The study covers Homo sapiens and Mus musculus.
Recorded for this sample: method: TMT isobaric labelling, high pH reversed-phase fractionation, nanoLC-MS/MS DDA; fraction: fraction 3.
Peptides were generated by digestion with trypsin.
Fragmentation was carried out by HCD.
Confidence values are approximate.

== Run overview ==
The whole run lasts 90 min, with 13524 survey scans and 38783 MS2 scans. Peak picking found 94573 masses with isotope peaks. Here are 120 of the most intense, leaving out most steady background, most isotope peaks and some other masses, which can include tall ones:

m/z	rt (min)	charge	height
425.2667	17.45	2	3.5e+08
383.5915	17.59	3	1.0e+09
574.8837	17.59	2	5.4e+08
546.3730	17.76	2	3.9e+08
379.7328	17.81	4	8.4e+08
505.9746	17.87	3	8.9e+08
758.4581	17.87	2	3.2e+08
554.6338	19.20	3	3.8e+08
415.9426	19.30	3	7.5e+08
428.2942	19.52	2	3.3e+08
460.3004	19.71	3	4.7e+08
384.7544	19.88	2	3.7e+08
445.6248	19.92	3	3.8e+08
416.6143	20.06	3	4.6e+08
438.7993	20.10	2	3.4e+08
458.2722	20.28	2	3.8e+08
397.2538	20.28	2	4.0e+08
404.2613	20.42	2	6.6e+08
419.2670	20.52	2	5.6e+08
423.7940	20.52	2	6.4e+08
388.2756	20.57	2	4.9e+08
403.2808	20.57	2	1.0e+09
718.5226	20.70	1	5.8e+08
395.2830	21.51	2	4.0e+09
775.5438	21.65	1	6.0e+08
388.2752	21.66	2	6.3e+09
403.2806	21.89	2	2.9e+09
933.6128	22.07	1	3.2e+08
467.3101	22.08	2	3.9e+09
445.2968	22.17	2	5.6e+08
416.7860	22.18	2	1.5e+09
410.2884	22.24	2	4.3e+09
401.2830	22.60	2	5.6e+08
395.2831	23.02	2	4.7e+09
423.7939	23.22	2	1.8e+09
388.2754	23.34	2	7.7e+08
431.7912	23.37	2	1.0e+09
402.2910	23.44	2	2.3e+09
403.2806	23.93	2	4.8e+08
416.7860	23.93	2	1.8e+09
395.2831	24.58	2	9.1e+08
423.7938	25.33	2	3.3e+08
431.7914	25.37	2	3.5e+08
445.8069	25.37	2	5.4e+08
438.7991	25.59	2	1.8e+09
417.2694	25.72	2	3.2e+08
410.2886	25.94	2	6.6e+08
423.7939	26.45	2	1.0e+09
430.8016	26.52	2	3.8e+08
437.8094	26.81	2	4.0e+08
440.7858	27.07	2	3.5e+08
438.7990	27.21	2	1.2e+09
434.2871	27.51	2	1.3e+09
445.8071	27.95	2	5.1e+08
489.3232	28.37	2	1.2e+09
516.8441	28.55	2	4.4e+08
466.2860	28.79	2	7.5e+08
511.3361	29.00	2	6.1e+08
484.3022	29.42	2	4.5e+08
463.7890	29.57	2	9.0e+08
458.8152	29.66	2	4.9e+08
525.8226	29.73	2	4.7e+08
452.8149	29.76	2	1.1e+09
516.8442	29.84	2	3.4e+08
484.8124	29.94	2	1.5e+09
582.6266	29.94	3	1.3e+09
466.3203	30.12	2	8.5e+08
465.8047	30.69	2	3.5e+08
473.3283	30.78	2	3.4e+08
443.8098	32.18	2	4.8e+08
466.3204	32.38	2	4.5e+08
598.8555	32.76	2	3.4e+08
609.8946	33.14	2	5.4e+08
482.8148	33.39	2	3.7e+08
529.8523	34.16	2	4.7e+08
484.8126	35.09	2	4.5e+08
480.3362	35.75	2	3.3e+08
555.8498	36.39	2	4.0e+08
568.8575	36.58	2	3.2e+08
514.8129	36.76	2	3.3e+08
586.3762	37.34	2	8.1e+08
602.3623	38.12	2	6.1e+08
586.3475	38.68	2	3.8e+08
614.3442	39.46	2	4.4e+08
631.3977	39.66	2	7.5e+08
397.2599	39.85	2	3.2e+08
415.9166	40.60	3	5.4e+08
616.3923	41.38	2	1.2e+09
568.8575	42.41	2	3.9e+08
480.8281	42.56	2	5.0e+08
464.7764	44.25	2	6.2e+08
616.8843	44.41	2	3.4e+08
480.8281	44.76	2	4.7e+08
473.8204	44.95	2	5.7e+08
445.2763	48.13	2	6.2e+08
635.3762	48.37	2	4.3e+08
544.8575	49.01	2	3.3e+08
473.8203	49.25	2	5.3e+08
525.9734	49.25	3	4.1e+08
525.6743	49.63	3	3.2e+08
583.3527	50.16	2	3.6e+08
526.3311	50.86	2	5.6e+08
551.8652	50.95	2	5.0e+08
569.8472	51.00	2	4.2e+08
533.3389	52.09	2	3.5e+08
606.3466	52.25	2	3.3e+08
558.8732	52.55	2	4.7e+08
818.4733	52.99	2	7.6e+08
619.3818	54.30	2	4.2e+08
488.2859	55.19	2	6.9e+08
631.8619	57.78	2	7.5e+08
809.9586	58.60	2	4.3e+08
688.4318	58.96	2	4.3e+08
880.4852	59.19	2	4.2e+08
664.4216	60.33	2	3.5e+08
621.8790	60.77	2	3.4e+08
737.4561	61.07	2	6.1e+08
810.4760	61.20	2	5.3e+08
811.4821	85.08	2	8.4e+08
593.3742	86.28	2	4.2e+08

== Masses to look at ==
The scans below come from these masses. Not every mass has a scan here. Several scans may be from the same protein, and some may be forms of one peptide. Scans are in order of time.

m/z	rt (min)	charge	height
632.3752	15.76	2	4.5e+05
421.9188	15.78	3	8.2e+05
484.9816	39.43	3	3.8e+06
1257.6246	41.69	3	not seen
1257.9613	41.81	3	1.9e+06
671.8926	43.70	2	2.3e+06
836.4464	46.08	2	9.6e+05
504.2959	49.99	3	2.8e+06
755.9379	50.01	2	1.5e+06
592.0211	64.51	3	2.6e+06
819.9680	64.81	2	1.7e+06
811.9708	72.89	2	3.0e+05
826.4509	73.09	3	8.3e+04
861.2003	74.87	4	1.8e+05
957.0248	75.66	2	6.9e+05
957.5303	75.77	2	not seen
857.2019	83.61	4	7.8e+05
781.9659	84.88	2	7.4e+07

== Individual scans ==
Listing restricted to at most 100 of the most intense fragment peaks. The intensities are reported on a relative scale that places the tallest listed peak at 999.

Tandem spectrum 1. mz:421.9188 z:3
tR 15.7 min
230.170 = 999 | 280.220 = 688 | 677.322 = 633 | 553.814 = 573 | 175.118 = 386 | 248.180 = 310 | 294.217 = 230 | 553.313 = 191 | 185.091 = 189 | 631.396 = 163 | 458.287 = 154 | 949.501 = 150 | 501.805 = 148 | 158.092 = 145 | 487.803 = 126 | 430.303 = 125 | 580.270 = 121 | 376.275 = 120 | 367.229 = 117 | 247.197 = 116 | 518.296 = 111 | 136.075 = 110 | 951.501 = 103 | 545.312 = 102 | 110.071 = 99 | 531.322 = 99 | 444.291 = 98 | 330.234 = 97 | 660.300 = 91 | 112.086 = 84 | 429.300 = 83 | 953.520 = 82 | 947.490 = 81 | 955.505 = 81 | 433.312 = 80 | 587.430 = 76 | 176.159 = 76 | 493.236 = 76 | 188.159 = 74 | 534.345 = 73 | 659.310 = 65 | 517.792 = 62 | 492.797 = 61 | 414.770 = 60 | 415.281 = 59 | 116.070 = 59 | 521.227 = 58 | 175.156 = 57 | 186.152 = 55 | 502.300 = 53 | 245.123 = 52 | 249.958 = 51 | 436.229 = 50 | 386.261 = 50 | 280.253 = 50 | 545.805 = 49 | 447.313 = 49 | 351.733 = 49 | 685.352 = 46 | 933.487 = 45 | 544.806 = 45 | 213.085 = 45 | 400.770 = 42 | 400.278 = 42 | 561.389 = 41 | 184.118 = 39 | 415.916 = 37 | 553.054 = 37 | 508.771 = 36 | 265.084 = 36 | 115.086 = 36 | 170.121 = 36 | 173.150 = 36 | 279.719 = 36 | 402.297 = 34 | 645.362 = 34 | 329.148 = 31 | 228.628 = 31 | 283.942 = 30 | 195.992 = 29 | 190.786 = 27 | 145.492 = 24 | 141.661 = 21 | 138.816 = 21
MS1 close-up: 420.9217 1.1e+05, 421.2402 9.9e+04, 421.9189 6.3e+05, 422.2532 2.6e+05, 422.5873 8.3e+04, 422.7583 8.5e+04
Matched peaks: 175.118 -> y(1) | 493.236 -> y(5) | 580.270 -> y(6) | 677.322 -> y(7) | 587.430 -> b(1) | 294.217 -> b(1)++ | 386.261 -> b(3)++ | 414.770 -> b(4)++ | 458.287 -> b(5)++ | 501.805 -> b(6)++ | 545.312 -> b(7)++ | 158.092 -> y(1)-NH3 | 245.123 -> y(2)-NH3 | 659.310 -> y(7)-H2O | 660.300 -> y(7)-NH3 | 492.797 -> b(6)-H2O++ | 415.916 -> p-H2O+++ | 329.148 -> int(PSGS) | 112.086 -> Imm-R-NH3 | 230.170 -> tag ion
Leading candidate: [+229.1629]-K[+229.1629]PSGSSSR, 99%

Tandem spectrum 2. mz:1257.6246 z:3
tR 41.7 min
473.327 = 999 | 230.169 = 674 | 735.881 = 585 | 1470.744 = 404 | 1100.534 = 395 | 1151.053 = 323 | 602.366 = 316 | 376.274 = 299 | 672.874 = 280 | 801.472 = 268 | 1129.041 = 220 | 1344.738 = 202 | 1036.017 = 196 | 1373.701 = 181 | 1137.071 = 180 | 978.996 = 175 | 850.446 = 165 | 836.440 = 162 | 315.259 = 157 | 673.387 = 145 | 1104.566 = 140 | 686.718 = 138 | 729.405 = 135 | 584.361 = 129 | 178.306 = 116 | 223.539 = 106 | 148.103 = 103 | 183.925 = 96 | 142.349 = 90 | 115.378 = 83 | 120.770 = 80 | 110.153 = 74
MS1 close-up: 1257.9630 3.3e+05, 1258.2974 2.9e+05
Matched peaks: 376.274 -> y(1) | 473.327 -> y(2) | 801.472 -> y(5) | 1104.566 -> y(8) | 1373.701 -> y(11) | 1470.744 -> y(12) | 735.881 -> y(12)++ | 729.405 -> b(5) | 1344.738 -> b(8) | 672.874 -> b(8)++ | 850.446 -> b(11)++ | 978.996 -> b(13)++ | 1036.017 -> b(14)++ | 1100.534 -> b(15)++ | 1151.053 -> b(16)++ | 584.361 -> y(3)-NH3 | 315.259 -> a(1) | 230.169 -> tag ion
Leading candidate: [+229.1629]-LAEGEEEK[+229.1629]PEEQENETPPATSSEAEQPK[+229.1629], 90%

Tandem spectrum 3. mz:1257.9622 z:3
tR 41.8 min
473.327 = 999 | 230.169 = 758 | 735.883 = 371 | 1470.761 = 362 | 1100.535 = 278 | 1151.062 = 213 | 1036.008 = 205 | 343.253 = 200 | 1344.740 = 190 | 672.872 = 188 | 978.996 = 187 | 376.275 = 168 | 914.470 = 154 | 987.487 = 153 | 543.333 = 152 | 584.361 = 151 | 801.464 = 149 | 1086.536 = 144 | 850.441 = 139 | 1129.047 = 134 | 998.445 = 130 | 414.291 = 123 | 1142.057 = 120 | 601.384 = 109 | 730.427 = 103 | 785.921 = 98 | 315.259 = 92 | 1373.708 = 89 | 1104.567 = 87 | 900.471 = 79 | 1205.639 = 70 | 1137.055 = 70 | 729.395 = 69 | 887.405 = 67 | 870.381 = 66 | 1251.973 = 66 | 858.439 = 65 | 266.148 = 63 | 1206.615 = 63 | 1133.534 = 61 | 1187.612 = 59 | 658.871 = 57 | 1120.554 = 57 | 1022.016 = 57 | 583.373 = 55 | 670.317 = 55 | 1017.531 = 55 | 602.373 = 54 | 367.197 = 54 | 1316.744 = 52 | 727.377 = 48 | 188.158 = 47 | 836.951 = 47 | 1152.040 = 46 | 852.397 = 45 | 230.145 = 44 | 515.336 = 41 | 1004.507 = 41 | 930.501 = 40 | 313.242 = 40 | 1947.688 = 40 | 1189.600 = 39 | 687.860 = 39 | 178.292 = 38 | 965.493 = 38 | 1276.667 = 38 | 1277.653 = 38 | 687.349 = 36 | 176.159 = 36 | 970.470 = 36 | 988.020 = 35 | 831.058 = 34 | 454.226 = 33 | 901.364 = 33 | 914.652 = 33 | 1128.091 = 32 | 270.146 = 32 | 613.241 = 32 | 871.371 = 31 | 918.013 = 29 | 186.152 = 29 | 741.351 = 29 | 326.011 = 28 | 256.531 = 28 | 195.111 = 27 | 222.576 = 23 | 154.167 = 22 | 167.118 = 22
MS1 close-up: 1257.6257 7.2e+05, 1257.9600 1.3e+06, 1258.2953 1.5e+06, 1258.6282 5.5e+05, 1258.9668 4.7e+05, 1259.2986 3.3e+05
Matched peaks: 376.275 -> y(1) | 473.327 -> y(2) | 601.384 -> y(3) | 730.427 -> y(4) | 801.464 -> y(5) | 930.501 -> y(6) | 1017.531 -> y(7) | 1104.567 -> y(8) | 1276.667 -> y(10) | 1373.708 -> y(11) | 1470.761 -> y(12) | 735.883 -> y(12)++ | 343.253 -> b(1) | 414.291 -> b(2) | 543.333 -> b(3) | 729.395 -> b(5) | 858.439 -> b(6) | 987.487 -> b(7) | 1344.740 -> b(8) | 672.872 -> b(8)++ | 785.921 -> b(10)++ | 850.441 -> b(11)++ | 914.470 -> b(12)++ | 978.996 -> b(13)++ | 1036.008 -> b(14)++ | 1100.535 -> b(15)++ | 1151.062 -> b(16)++ | 583.373 -> y(3)-H2O | 584.361 -> y(3)-NH3 | 1187.612 -> y(9)-H2O | 727.377 -> y(12)-NH3++ | 970.470 -> b(13)-NH3++ | 1142.057 -> b(16)-H2O++ | 315.259 -> a(1) | 515.336 -> a(3) | 1316.744 -> a(8) | 167.118 -> int(PP-CO) | 195.111 -> int(PP) | 266.148 -> int(PPA) | 270.146 -> int(PAT) | 367.197 -> int(TPPA) | 454.226 -> int(PPATS) | 613.241 -> int(PEEQE) | 230.169 -> tag ion
Leading candidate: [+229.1629]-LAEGEEEK[+229.1629]PEEQENETPPATSSEAEQPK[+229.1629] selected as M+1, 99%

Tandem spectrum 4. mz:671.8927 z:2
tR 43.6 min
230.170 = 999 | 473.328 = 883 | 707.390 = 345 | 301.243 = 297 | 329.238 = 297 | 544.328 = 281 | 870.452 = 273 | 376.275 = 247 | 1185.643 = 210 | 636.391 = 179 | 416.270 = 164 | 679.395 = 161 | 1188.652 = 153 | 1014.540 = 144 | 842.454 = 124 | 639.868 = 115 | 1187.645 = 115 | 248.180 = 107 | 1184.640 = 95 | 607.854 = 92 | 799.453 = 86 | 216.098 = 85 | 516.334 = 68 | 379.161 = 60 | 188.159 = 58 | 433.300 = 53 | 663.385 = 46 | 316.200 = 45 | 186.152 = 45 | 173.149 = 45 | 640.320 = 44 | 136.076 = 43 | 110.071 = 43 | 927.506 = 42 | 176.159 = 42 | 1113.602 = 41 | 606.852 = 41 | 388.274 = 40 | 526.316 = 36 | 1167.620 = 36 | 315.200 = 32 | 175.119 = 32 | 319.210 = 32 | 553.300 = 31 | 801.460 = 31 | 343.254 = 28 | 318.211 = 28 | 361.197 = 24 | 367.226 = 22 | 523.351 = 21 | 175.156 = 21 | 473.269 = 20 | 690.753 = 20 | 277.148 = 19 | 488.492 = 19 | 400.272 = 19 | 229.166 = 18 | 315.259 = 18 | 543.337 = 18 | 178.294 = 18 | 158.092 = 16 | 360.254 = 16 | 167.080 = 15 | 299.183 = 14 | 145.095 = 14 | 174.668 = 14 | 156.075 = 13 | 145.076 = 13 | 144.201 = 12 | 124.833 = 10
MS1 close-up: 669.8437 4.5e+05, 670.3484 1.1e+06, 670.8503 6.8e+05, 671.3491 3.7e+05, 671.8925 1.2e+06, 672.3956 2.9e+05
Matched peaks: 376.275 -> y(1) | 473.328 -> y(2) | 636.391 -> y(3) | 799.453 -> y(4) | 927.506 -> y(5) | 1014.540 -> y(6) | 329.238 -> b(1) | 416.270 -> b(2) | 544.328 -> b(3) | 707.390 -> b(4) | 870.452 -> b(5) | 526.316 -> b(3)-H2O | 301.243 -> a(1) | 388.274 -> a(2) | 516.334 -> a(3) | 679.395 -> a(4) | 842.454 -> a(5) | 663.385 -> p-NH3++ | 216.098 -> int(SQ) | 379.161 -> int(SQY) | 136.076 -> Imm-Y | 230.170 -> tag ion
Leading candidate: [+229.1629]-VSQYYPK[+229.1629], 99%

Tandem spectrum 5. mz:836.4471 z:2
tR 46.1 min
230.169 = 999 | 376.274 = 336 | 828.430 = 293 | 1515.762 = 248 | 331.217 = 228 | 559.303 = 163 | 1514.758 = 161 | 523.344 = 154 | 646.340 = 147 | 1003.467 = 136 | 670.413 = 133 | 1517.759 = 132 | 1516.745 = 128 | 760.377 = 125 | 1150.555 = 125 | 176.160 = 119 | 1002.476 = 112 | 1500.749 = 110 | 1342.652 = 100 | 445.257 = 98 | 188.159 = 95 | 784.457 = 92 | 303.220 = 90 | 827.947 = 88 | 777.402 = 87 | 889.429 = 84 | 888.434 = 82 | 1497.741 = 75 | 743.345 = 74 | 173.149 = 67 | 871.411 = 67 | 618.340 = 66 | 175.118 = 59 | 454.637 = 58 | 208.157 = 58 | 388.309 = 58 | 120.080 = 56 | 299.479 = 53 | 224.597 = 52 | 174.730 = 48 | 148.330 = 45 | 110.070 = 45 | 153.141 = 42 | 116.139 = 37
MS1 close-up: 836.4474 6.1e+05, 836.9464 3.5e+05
Matched peaks: 376.274 -> y(1) | 523.344 -> y(2) | 670.413 -> y(3) | 784.457 -> y(4) | 331.217 -> b(1) | 445.257 -> b(2) | 559.303 -> b(3) | 646.340 -> b(4) | 760.377 -> b(5) | 888.434 -> b(6) | 1002.476 -> b(7) | 743.345 -> b(5)-NH3 | 871.411 -> b(6)-NH3 | 303.220 -> a(1) | 618.340 -> a(4) | 120.080 -> Imm-F | 230.169 -> tag ion | 889.429 -> b(6) iso1
Leading candidate: [+229.1629]-TNNSNQNFFK[+229.1629], 99%

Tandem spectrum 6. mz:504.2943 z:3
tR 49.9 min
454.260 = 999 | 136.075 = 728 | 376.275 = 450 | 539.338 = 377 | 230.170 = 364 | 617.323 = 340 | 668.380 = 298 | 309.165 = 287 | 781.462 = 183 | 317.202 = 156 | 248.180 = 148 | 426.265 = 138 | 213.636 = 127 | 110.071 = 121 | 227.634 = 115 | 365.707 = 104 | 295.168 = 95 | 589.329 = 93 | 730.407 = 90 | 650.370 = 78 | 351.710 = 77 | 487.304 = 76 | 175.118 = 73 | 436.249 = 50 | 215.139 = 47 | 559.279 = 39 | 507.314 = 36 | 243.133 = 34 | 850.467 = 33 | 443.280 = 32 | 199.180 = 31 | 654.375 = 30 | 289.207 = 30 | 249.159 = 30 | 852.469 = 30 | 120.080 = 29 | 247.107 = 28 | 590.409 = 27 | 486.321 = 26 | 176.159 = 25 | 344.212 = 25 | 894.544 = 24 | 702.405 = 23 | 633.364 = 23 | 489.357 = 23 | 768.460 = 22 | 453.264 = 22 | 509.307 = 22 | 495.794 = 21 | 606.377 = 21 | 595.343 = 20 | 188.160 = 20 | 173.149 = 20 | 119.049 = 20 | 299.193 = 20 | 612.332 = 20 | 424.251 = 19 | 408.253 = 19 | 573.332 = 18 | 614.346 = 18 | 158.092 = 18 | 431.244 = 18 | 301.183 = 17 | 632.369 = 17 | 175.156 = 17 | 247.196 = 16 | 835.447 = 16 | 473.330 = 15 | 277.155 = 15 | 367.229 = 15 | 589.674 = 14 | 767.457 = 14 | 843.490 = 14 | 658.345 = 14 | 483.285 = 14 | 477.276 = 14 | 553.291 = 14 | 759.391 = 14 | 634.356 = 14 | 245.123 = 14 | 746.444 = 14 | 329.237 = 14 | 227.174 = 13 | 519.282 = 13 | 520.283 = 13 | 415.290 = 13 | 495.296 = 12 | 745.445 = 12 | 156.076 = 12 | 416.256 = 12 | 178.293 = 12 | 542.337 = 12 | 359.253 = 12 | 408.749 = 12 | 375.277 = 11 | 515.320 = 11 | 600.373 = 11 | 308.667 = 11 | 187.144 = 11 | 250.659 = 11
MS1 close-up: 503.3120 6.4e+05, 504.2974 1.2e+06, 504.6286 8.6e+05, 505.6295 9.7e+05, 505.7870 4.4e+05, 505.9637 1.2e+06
Matched peaks: 376.275 -> y(1) | 539.338 -> y(2) | 668.380 -> y(3) | 781.462 -> y(4) | 894.544 -> y(5) | 317.202 -> b(1) | 454.260 -> b(2) | 227.634 -> b(2)++ | 617.323 -> b(3) | 309.165 -> b(3)++ | 730.407 -> b(4) | 365.707 -> b(4)++ | 843.490 -> b(5) | 650.370 -> y(3)-H2O | 436.249 -> b(2)-H2O | 289.207 -> a(1) | 426.265 -> a(2) | 589.329 -> a(3) | 199.180 -> int(LL-CO) | 215.139 -> int(LE-CO) | 227.174 -> int(LL) | 243.133 -> int(LE) | 249.159 -> int(YL-CO) | 277.155 -> int(YL) | 519.282 -> int(YLLE) | 110.071 -> Imm-H | 136.075 -> Imm-Y | 230.170 -> tag ion
Leading candidate: [+229.1629]-SHYLLEYK[+229.1629], 99%

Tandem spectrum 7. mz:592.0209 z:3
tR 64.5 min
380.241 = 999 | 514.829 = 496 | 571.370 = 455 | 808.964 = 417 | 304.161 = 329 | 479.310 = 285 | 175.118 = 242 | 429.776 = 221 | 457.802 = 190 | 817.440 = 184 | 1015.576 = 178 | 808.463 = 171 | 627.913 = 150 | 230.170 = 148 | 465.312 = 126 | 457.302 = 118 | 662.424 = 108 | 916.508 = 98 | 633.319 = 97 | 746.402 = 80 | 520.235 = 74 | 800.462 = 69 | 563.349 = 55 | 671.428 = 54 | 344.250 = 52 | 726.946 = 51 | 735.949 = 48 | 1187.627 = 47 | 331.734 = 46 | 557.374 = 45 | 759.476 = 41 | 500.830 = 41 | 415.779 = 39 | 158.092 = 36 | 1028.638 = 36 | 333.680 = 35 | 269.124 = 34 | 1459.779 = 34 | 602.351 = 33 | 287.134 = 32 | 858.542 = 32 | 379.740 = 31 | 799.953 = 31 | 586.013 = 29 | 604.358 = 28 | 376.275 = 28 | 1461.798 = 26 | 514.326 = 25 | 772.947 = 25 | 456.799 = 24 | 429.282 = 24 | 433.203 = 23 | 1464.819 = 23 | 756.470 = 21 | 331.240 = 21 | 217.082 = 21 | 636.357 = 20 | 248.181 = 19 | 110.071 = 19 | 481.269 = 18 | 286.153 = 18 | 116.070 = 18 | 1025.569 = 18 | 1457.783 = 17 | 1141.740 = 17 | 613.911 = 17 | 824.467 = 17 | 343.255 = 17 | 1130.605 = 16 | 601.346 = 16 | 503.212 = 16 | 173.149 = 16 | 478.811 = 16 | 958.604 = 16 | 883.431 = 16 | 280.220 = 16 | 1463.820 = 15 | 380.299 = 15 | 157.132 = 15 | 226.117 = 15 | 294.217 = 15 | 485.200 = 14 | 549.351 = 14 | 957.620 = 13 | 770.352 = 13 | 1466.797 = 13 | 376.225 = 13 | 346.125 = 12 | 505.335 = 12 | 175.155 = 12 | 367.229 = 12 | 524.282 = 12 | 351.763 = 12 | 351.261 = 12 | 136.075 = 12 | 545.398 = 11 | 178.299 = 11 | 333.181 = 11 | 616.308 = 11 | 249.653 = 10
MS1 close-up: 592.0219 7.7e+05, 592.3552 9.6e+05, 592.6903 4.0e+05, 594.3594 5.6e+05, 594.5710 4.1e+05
Matched peaks: 175.118 -> y(1) | 304.161 -> y(2) | 433.203 -> y(3) | 520.235 -> y(4) | 633.319 -> y(5) | 746.402 -> y(6) | 817.440 -> y(7) | 916.508 -> y(8) | 1015.576 -> y(9) | 1130.605 -> y(10) | 1187.627 -> y(11) | 294.217 -> b(1)++ | 759.476 -> b(3) | 380.241 -> b(3)++ | 858.542 -> b(4) | 429.776 -> b(4)++ | 957.620 -> b(5) | 479.310 -> b(5)++ | 514.829 -> b(6)++ | 1141.740 -> b(7) | 571.370 -> b(7)++ | 627.913 -> b(8)++ | 671.428 -> b(9)++ | 735.949 -> b(10)++ | 158.092 -> y(1)-NH3 | 286.153 -> y(2)-H2O | 287.134 -> y(2)-NH3 | 503.212 -> y(4)-NH3 | 662.424 -> b(9)-H2O++ | 726.946 -> b(10)-H2O++ | 586.013 -> p-H2O+++ | 217.082 -> int(SE) | 346.125 -> int(SEE) | 230.170 -> tag ion
Leading candidate: [+229.1629]-K[+229.1629]GDVVALLSEER, 99%

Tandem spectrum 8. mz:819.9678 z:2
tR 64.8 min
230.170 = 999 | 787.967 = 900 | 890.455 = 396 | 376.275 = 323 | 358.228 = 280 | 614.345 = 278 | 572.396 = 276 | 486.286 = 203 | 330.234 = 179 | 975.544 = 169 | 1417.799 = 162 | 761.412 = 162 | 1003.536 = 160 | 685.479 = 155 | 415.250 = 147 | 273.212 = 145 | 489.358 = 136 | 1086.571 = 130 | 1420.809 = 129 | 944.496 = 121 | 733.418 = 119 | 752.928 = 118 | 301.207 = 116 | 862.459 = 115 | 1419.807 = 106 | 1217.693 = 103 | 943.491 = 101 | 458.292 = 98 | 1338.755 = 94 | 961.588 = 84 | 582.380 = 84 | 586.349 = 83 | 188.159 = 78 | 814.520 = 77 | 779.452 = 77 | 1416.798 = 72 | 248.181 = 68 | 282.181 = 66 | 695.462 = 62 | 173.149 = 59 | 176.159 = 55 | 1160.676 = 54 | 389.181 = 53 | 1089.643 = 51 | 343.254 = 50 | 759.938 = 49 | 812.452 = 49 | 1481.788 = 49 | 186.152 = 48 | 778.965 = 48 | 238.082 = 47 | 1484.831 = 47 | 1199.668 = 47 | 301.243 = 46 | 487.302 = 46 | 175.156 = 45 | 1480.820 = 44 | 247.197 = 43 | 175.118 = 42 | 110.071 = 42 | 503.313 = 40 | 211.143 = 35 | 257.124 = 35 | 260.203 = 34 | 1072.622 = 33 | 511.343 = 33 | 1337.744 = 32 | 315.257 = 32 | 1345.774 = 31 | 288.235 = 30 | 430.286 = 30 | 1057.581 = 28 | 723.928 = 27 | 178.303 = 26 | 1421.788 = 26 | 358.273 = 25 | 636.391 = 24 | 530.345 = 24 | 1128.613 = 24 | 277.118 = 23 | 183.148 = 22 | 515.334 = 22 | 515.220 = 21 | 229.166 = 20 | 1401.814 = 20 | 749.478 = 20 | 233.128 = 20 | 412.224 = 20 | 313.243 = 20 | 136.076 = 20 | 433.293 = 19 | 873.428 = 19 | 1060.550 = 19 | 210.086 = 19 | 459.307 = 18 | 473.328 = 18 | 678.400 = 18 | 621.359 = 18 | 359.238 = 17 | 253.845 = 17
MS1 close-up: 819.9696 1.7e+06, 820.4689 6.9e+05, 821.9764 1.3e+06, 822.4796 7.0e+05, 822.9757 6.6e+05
Matched peaks: 376.275 -> y(1) | 489.358 -> y(2) | 636.391 -> y(3) | 749.478 -> y(4) | 358.228 -> b(1) | 415.250 -> b(2) | 486.286 -> b(3) | 614.345 -> b(4) | 761.412 -> b(5) | 890.455 -> b(6) | 1003.536 -> b(7) | 572.396 -> y(3)-CH4SO | 685.479 -> y(4)-CH4SO | 814.520 -> y(5)-CH4SO | 961.588 -> y(6)-CH4SO | 1089.643 -> y(7)-CH4SO | 873.428 -> b(6)-NH3 | 1086.571 -> b(8)-CH4SO | 1199.668 -> b(9)-CH4SO | 330.234 -> a(1) | 458.292 -> a(3) | 586.349 -> a(4) | 733.418 -> a(5) | 862.459 -> a(6) | 975.544 -> a(7) | 787.967 -> p-CH4SO++ | 257.124 -> int(GAQ) | 230.170 -> tag ion
Leading candidate: [+229.1629]-QGAQFEIM[+15.9949]LK[+229.1629], 99%

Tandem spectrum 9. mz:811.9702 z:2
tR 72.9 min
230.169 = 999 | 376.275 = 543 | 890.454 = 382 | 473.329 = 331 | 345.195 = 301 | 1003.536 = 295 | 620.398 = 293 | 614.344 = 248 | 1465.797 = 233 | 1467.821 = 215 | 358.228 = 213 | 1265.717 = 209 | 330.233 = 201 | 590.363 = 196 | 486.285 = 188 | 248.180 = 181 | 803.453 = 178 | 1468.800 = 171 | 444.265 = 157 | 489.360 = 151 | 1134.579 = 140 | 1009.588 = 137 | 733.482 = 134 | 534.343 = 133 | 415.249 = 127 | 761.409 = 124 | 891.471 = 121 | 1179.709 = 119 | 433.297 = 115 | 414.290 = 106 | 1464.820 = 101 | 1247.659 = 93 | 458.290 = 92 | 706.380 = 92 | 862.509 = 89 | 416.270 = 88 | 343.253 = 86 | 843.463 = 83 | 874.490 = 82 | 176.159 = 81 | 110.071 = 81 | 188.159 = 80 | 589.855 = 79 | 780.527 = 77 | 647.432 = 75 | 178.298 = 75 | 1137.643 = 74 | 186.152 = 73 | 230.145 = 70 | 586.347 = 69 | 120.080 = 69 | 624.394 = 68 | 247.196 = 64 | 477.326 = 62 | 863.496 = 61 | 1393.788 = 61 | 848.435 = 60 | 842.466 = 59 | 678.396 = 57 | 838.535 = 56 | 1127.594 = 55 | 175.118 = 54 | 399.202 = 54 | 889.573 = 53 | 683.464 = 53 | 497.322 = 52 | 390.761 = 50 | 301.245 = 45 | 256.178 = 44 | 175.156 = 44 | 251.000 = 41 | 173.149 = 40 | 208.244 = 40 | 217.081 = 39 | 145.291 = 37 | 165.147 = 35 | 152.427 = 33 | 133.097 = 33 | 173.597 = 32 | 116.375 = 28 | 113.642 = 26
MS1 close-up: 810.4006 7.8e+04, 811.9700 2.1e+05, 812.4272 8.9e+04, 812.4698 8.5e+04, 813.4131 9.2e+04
Compared with scan 8, this peptide measures about 16.00 Da lighter. Recurring here: that scan's b(2), b(3), b(4), b(5), b(6), b(7), y(1) and y(2). Moved by the same mass: that scan's y(3) to 620.398, y(4) to 733.482.
Matched peaks: 376.275 -> y(1) | 489.360 -> y(2) | 620.398 -> y(3) | 733.482 -> y(4) | 1009.588 -> y(6) | 1137.643 -> y(7) | 1265.717 -> y(9) | 358.228 -> b(1) | 415.249 -> b(2) | 486.285 -> b(3) | 614.344 -> b(4) | 761.409 -> b(5) | 890.454 -> b(6) | 1003.536 -> b(7) | 1134.579 -> b(8) | 1247.659 -> b(9) | 330.233 -> a(1) | 458.290 -> a(3) | 586.347 -> a(4) | 803.453 -> p-NH3++ | 120.080 -> Imm-F | 230.169 -> tag ion
Leading candidate: [+229.1629]-QGAQFEIMLK[+229.1629], 99%

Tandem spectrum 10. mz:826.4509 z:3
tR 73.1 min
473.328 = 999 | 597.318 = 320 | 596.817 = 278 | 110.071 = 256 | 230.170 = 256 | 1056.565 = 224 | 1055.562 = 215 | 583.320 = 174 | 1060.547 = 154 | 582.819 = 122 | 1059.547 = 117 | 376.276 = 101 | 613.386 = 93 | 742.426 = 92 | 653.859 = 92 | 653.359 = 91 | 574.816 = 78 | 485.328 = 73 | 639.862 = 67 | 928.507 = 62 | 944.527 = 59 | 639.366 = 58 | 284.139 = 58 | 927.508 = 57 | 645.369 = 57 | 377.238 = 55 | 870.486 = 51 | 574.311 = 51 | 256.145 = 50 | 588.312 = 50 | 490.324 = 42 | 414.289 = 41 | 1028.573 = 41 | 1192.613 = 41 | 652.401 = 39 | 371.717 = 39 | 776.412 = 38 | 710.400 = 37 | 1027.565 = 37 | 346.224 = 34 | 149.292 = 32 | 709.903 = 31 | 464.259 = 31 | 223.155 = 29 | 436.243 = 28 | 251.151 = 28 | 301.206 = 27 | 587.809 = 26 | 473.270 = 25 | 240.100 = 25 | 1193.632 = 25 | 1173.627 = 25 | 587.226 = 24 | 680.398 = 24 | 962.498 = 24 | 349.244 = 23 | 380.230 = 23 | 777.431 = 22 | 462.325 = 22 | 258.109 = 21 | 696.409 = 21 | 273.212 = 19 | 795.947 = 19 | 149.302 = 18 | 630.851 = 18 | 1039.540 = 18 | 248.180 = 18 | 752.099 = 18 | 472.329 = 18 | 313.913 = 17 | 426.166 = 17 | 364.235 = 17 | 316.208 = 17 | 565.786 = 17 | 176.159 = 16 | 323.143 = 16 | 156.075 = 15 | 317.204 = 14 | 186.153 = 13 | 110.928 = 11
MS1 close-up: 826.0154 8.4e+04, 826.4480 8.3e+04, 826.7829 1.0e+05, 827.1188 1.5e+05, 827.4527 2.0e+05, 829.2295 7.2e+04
Matched peaks: 376.276 -> y(1) | 473.328 -> y(2) | 645.369 -> y(4) | 776.412 -> y(5) | 962.498 -> y(6) | 1059.547 -> y(7) | 301.206 -> b(1) | 414.289 -> b(2) | 485.328 -> b(3) | 613.386 -> b(4) | 742.426 -> b(5) | 870.486 -> b(6) | 927.508 -> b(7) | 1055.562 -> b(8) | 1192.613 -> b(9) | 596.817 -> b(9)++ | 653.359 -> b(10)++ | 709.903 -> b(11)++ | 587.809 -> b(9)-H2O++ | 273.212 -> a(1) | 1027.565 -> a(8) | 223.155 -> int(HL-CO) | 240.100 -> int(QE-H2O) | 251.151 -> int(HL) | 256.145 -> int(PW-CO) | 258.109 -> int(QE) | 284.139 -> int(PW) | 323.143 -> int(GQH) | 364.235 -> int(HLI) | 587.226 -> int(PWMGD) | 110.071 -> Imm-H | 230.170 -> tag ion | 597.318 -> b(9)++ iso1 | 653.859 -> b(10)++ iso1 | 710.400 -> b(11)++ iso1 | 928.507 -> b(7) iso1 | 1028.573 -> a(8) iso1 | 1056.565 -> b(8) iso1 | 1060.547 -> y(7) iso1
Leading candidate: [+229.1629]-ALAQEQGQHLIPWMGDPK[+229.1629], 99%

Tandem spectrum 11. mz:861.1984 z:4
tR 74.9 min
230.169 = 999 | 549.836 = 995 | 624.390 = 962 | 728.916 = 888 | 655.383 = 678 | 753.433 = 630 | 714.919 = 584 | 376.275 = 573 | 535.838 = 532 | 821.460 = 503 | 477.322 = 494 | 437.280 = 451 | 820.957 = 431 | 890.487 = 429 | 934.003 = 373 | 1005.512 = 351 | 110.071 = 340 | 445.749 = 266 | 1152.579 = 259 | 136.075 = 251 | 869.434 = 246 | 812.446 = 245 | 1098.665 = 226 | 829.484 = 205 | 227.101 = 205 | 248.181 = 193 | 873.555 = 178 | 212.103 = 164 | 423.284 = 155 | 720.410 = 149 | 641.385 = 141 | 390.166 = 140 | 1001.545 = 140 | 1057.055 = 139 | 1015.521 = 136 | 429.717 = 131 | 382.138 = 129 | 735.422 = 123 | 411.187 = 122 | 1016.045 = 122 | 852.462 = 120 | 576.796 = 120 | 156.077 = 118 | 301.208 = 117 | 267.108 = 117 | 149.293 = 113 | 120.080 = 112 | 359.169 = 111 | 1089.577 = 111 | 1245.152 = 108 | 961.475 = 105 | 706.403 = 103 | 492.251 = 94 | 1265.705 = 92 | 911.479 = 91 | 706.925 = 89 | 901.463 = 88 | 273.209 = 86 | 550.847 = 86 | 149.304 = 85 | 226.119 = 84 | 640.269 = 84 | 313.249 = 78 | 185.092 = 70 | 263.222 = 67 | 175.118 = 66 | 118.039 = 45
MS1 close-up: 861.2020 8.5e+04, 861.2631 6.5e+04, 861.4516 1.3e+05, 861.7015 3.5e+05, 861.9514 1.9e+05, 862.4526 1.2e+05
Matched peaks: 376.275 -> y(1) | 477.322 -> y(2) | 624.390 -> y(3) | 753.433 -> y(4) | 890.487 -> y(5) | 445.749 -> y(5)++ | 1005.512 -> y(6) | 1152.579 -> y(7) | 576.796 -> y(7)++ | 301.208 -> b(1) | 873.555 -> b(4) | 437.280 -> b(4)++ | 1098.665 -> b(6) | 549.836 -> b(6)++ | 655.383 -> b(8)++ | 728.916 -> b(9)++ | 820.957 -> b(11)++ | 934.003 -> b(13)++ | 735.422 -> y(4)-H2O | 720.410 -> b(9)-NH3++ | 812.446 -> b(11)-NH3++ | 273.209 -> a(1) | 185.092 -> int(PS) | 212.103 -> int(PN) | 226.119 -> int(PQ) | 227.101 -> int(PE) | 267.108 -> int(HE) | 359.169 -> int(PNF) | 390.166 -> int(PEY) | 411.187 -> int(PSPE) | 110.071 -> Imm-H | 120.080 -> Imm-F | 136.075 -> Imm-Y | 230.169 -> tag ion | 821.460 -> b(11)++ iso1
Leading candidate: [+229.1629]-ASQK[+229.1629]PQPNFPSPEYM[+15.9949]IFDHEFTK[+229.1629], 99%

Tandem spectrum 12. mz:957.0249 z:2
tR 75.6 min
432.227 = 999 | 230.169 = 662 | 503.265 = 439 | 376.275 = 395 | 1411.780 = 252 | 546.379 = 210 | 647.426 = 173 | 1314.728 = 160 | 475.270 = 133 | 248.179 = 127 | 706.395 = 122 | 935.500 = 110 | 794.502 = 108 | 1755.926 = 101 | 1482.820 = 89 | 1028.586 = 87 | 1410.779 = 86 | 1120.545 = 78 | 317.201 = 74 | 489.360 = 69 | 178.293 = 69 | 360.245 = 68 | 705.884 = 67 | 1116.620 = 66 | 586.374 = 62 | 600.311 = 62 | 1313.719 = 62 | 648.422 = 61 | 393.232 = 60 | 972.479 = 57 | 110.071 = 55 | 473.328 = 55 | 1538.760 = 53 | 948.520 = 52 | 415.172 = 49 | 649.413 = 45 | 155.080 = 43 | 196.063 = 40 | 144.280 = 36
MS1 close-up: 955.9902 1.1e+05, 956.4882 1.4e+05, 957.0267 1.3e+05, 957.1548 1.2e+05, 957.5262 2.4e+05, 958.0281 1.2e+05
Matched peaks: 376.275 -> y(1) | 489.360 -> y(2) | 546.379 -> y(3) | 647.426 -> y(4) | 794.502 -> y(5) | 1028.586 -> y(7) | 1313.719 -> y(10) | 1410.779 -> y(11) | 705.884 -> y(11)++ | 317.201 -> b(1) | 432.227 -> b(2) | 503.265 -> b(3) | 600.311 -> b(4) | 972.479 -> b(8) | 475.270 -> a(3) | 230.169 -> tag ion
Leading candidate: [+229.1629]-SDAPPTSSFFTGLK[+229.1629], 99%

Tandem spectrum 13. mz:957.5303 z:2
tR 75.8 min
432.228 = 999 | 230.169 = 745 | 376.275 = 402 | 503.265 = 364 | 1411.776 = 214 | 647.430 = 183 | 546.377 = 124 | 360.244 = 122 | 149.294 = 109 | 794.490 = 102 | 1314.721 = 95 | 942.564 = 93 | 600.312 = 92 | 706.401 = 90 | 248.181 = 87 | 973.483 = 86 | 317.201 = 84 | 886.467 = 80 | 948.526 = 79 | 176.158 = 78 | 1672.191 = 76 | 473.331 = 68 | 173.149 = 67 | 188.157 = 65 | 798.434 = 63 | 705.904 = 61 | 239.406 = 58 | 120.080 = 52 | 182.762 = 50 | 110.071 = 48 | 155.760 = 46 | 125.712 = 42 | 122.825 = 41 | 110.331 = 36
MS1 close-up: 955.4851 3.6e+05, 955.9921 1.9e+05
Matched peaks: 376.275 -> y(1) | 546.377 -> y(3) | 647.430 -> y(4) | 794.490 -> y(5) | 705.904 -> y(11)++ | 317.201 -> b(1) | 432.228 -> b(2) | 503.265 -> b(3) | 600.312 -> b(4) | 798.434 -> b(6) | 948.526 -> p-NH3++ | 120.080 -> Imm-F | 230.169 -> tag ion | 706.401 -> y(11)++ iso1
Leading candidate: [+229.1629]-SDAPPTSSFFTGLK[+229.1629] selected as M+1, 99%

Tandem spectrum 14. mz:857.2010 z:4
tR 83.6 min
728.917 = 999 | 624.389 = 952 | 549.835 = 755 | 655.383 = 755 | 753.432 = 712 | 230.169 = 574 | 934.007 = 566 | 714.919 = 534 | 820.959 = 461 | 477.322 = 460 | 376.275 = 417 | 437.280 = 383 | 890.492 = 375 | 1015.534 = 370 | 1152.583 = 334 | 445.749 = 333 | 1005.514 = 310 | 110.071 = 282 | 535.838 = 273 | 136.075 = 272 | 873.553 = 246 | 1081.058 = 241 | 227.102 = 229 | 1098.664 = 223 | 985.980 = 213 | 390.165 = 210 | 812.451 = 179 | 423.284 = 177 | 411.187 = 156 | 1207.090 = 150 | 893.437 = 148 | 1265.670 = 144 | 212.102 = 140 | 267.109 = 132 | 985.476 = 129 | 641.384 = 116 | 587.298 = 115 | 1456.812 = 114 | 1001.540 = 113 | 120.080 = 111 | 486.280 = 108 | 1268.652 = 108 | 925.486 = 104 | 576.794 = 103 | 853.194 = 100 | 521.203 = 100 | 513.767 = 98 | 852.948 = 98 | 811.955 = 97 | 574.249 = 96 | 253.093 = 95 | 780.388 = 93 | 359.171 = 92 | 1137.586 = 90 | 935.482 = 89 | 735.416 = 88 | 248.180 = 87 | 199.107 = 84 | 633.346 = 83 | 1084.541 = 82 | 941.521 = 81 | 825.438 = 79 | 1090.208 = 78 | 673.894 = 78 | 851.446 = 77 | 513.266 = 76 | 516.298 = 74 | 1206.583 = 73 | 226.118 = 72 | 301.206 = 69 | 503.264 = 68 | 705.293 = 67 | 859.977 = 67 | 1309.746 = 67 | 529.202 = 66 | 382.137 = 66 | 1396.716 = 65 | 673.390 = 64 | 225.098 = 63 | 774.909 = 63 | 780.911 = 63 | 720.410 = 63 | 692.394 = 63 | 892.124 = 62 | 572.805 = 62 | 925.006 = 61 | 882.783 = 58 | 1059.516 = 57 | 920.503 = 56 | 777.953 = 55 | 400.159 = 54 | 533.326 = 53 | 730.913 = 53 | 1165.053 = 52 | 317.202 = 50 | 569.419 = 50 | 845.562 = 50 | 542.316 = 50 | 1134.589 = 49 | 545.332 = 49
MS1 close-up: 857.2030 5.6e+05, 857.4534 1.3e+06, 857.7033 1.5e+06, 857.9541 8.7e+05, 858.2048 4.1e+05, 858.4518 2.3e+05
Relative to scan 11, the neutral mass is about 15.99 Da lighter. The peaks in common include that scan's y(2), y(3), y(4), y(5), y(5)++, y(6), y(7) and y(7)++.
Matched peaks: 376.275 -> y(1) | 477.322 -> y(2) | 624.389 -> y(3) | 753.432 -> y(4) | 890.492 -> y(5) | 445.749 -> y(5)++ | 1005.514 -> y(6) | 503.264 -> y(6)++ | 1152.583 -> y(7) | 576.794 -> y(7)++ | 1265.670 -> y(8) | 1396.716 -> y(9) | 780.388 -> y(10)++ | 893.437 -> y(12)++ | 985.476 -> y(14)++ | 301.206 -> b(1) | 516.298 -> b(3) | 873.553 -> b(4) | 437.280 -> b(4)++ | 1098.664 -> b(6) | 549.835 -> b(6)++ | 655.383 -> b(8)++ | 728.917 -> b(9)++ | 820.959 -> b(11)++ | 934.007 -> b(13)++ | 1015.534 -> b(14)++ | 1081.058 -> b(15)++ | 1268.652 -> b(18)++ | 735.416 -> y(4)-H2O | 720.410 -> b(9)-NH3++ | 811.955 -> b(11)-H2O++ | 812.451 -> b(11)-NH3++ | 925.006 -> b(13)-H2O++ | 925.486 -> b(13)-NH3++ | 845.562 -> a(4) | 852.948 -> p-NH3++++ | 199.107 -> int(PE-CO) | 212.102 -> int(PN) | 225.098 -> int(DH-CO) | 226.118 -> int(PQ) | 227.102 -> int(PE) | 253.093 -> int(DH) | 267.109 -> int(HE) | 359.171 -> int(PNF) | 382.137 -> int(DHE) | 390.165 -> int(PEY) | 400.159 -> int(FDH) | 411.187 -> int(PSPE) | 521.203 -> int(PEYM) | 529.202 -> int(FDHE) | 574.249 -> int(PSPEY) | 705.293 -> int(PSPEYM) | 110.071 -> Imm-H | 120.080 -> Imm-F | 136.075 -> Imm-Y | 230.169 -> tag ion | 853.194 -> p-NH3++++ iso1 | 985.980 -> y(14)++ iso1
Leading candidate: [+229.1629]-ASQK[+229.1629]PQPNFPSPEYMIFDHEFTK[+229.1629], 99%

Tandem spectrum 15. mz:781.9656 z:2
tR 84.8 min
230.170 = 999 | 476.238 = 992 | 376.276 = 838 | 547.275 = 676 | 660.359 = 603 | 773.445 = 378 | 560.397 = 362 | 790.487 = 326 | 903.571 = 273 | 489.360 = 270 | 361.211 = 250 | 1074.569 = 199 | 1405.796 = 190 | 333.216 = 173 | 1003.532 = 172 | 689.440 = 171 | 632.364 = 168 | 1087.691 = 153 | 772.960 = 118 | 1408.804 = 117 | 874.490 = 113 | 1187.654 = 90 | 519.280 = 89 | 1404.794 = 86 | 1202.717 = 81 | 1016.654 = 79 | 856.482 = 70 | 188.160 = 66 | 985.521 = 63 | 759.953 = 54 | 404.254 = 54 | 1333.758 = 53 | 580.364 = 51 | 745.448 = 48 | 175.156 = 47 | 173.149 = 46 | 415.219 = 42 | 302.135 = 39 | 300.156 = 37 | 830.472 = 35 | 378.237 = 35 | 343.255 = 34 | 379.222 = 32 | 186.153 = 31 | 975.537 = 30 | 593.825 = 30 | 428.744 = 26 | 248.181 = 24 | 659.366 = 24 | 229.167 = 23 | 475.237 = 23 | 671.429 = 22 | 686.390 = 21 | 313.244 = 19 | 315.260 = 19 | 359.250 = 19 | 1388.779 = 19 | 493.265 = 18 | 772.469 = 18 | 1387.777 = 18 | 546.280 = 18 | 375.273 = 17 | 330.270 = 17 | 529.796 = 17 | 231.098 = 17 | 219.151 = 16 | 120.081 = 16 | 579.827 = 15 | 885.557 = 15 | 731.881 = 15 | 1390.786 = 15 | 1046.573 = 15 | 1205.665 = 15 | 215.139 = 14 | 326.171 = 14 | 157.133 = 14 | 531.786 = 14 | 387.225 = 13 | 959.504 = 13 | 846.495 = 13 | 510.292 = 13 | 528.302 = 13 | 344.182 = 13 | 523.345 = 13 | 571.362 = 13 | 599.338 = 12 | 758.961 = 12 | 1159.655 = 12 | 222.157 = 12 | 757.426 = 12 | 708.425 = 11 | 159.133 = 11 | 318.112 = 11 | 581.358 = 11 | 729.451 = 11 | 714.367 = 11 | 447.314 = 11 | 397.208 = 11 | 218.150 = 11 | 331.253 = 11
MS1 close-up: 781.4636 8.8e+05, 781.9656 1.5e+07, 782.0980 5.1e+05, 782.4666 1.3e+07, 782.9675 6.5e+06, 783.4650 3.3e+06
Matched peaks: 376.276 -> y(1) | 489.360 -> y(2) | 560.397 -> y(3) | 689.440 -> y(4) | 790.487 -> y(5) | 903.571 -> y(6) | 1016.654 -> y(7) | 1087.691 -> y(8) | 1202.717 -> y(9) | 361.211 -> b(1) | 476.238 -> b(2) | 547.275 -> b(3) | 660.359 -> b(4) | 773.445 -> b(5) | 874.490 -> b(6) | 1003.532 -> b(7) | 1074.569 -> b(8) | 1187.654 -> b(9) | 359.250 -> y(1)-NH3 | 671.429 -> y(4)-H2O | 885.557 -> y(6)-H2O | 856.482 -> b(6)-H2O | 985.521 -> b(7)-H2O | 333.216 -> a(1) | 519.280 -> a(3) | 632.364 -> a(4) | 745.448 -> a(5) | 846.495 -> a(6) | 975.537 -> a(7) | 1046.573 -> a(8) | 1159.655 -> a(9) | 772.960 -> p-H2O++ | 215.139 -> int(LT) | 231.098 -> int(TE) | 300.156 -> int(DAI) | 302.135 -> int(TEA) | 326.171 -> int(LTE-H2O) | 344.182 -> int(LTE) | 415.219 -> int(LTEA) | 230.170 -> tag ion
Leading candidate: [+229.1629]-MDAILTEAIK[+229.1629], 99%

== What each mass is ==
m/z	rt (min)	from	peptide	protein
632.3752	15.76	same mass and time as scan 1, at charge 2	[+229.1629]-K[+229.1629]PSGSSSR	Hp1bp3
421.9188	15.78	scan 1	[+229.1629]-K[+229.1629]PSGSSSR	Hp1bp3
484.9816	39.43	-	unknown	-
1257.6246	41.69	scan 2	[+229.1629]-LAEGEEEK[+229.1629]PEEQENETPPATSSEAEQPK[+229.1629]	a variant or close relative of Hp1bp3
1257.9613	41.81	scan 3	[+229.1629]-LAEGEEEK[+229.1629]PEEQENETPPATSSEAEQPK[+229.1629] selected as M+1	a variant or close relative of Hp1bp3
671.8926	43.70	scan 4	[+229.1629]-VSQYYPK[+229.1629]	Hp1bp3
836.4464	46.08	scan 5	[+229.1629]-TNNSNQNFFK[+229.1629]	Uso1
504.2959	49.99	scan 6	[+229.1629]-SHYLLEYK[+229.1629]	Sh3bp4
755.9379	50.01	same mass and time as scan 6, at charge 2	[+229.1629]-SHYLLEYK[+229.1629]	Sh3bp4
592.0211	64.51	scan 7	[+229.1629]-K[+229.1629]GDVVALLSEER	Sh3bp4
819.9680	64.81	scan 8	[+229.1629]-QGAQFEIM[+15.9949]LK[+229.1629]	Sfswap
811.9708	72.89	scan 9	[+229.1629]-QGAQFEIMLK[+229.1629]	Sfswap
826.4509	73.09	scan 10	[+229.1629]-ALAQEQGQHLIPWMGDPK[+229.1629]	Sfswap
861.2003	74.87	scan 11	[+229.1629]-ASQK[+229.1629]PQPNFPSPEYM[+15.9949]IFDHEFTK[+229.1629]	Uso1
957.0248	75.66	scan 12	[+229.1629]-SDAPPTSSFFTGLK[+229.1629]	Sh3bp4
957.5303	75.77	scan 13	[+229.1629]-SDAPPTSSFFTGLK[+229.1629] selected as M+1	Sh3bp4
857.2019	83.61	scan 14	[+229.1629]-ASQK[+229.1629]PQPNFPSPEYMIFDHEFTK[+229.1629]	Uso1
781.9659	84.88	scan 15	[+229.1629]-MDAILTEAIK[+229.1629]	Hp1bp3

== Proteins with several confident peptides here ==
- Scans 1, 2, 3, 4 and 15: 4 peptides of Heterochromatin protein 1-binding protein 3 (Hp1bp3, Q3TEA8) or of its close relatives.
- Scans 5, 11 and 14: 2 peptides of General vesicular transport factor p115 (Uso1, Q9Z1Z0). These scans cover residues 242-251 and 593-615 of its 959 residues.
- Scans 6, 7, 12 and 13: 3 peptides of SH3 domain-binding protein 4 (Sh3bp4, Q921I6). These scans cover residues 256-269 and 670-689 of its 962 residues.
- Scans 8, 9 and 10: 2 peptides of Splicing factor, suppressor of white-apricot homolog (Sfswap, Q3USH5). These scans cover residues 51-68 and 222-231 of its 945 residues.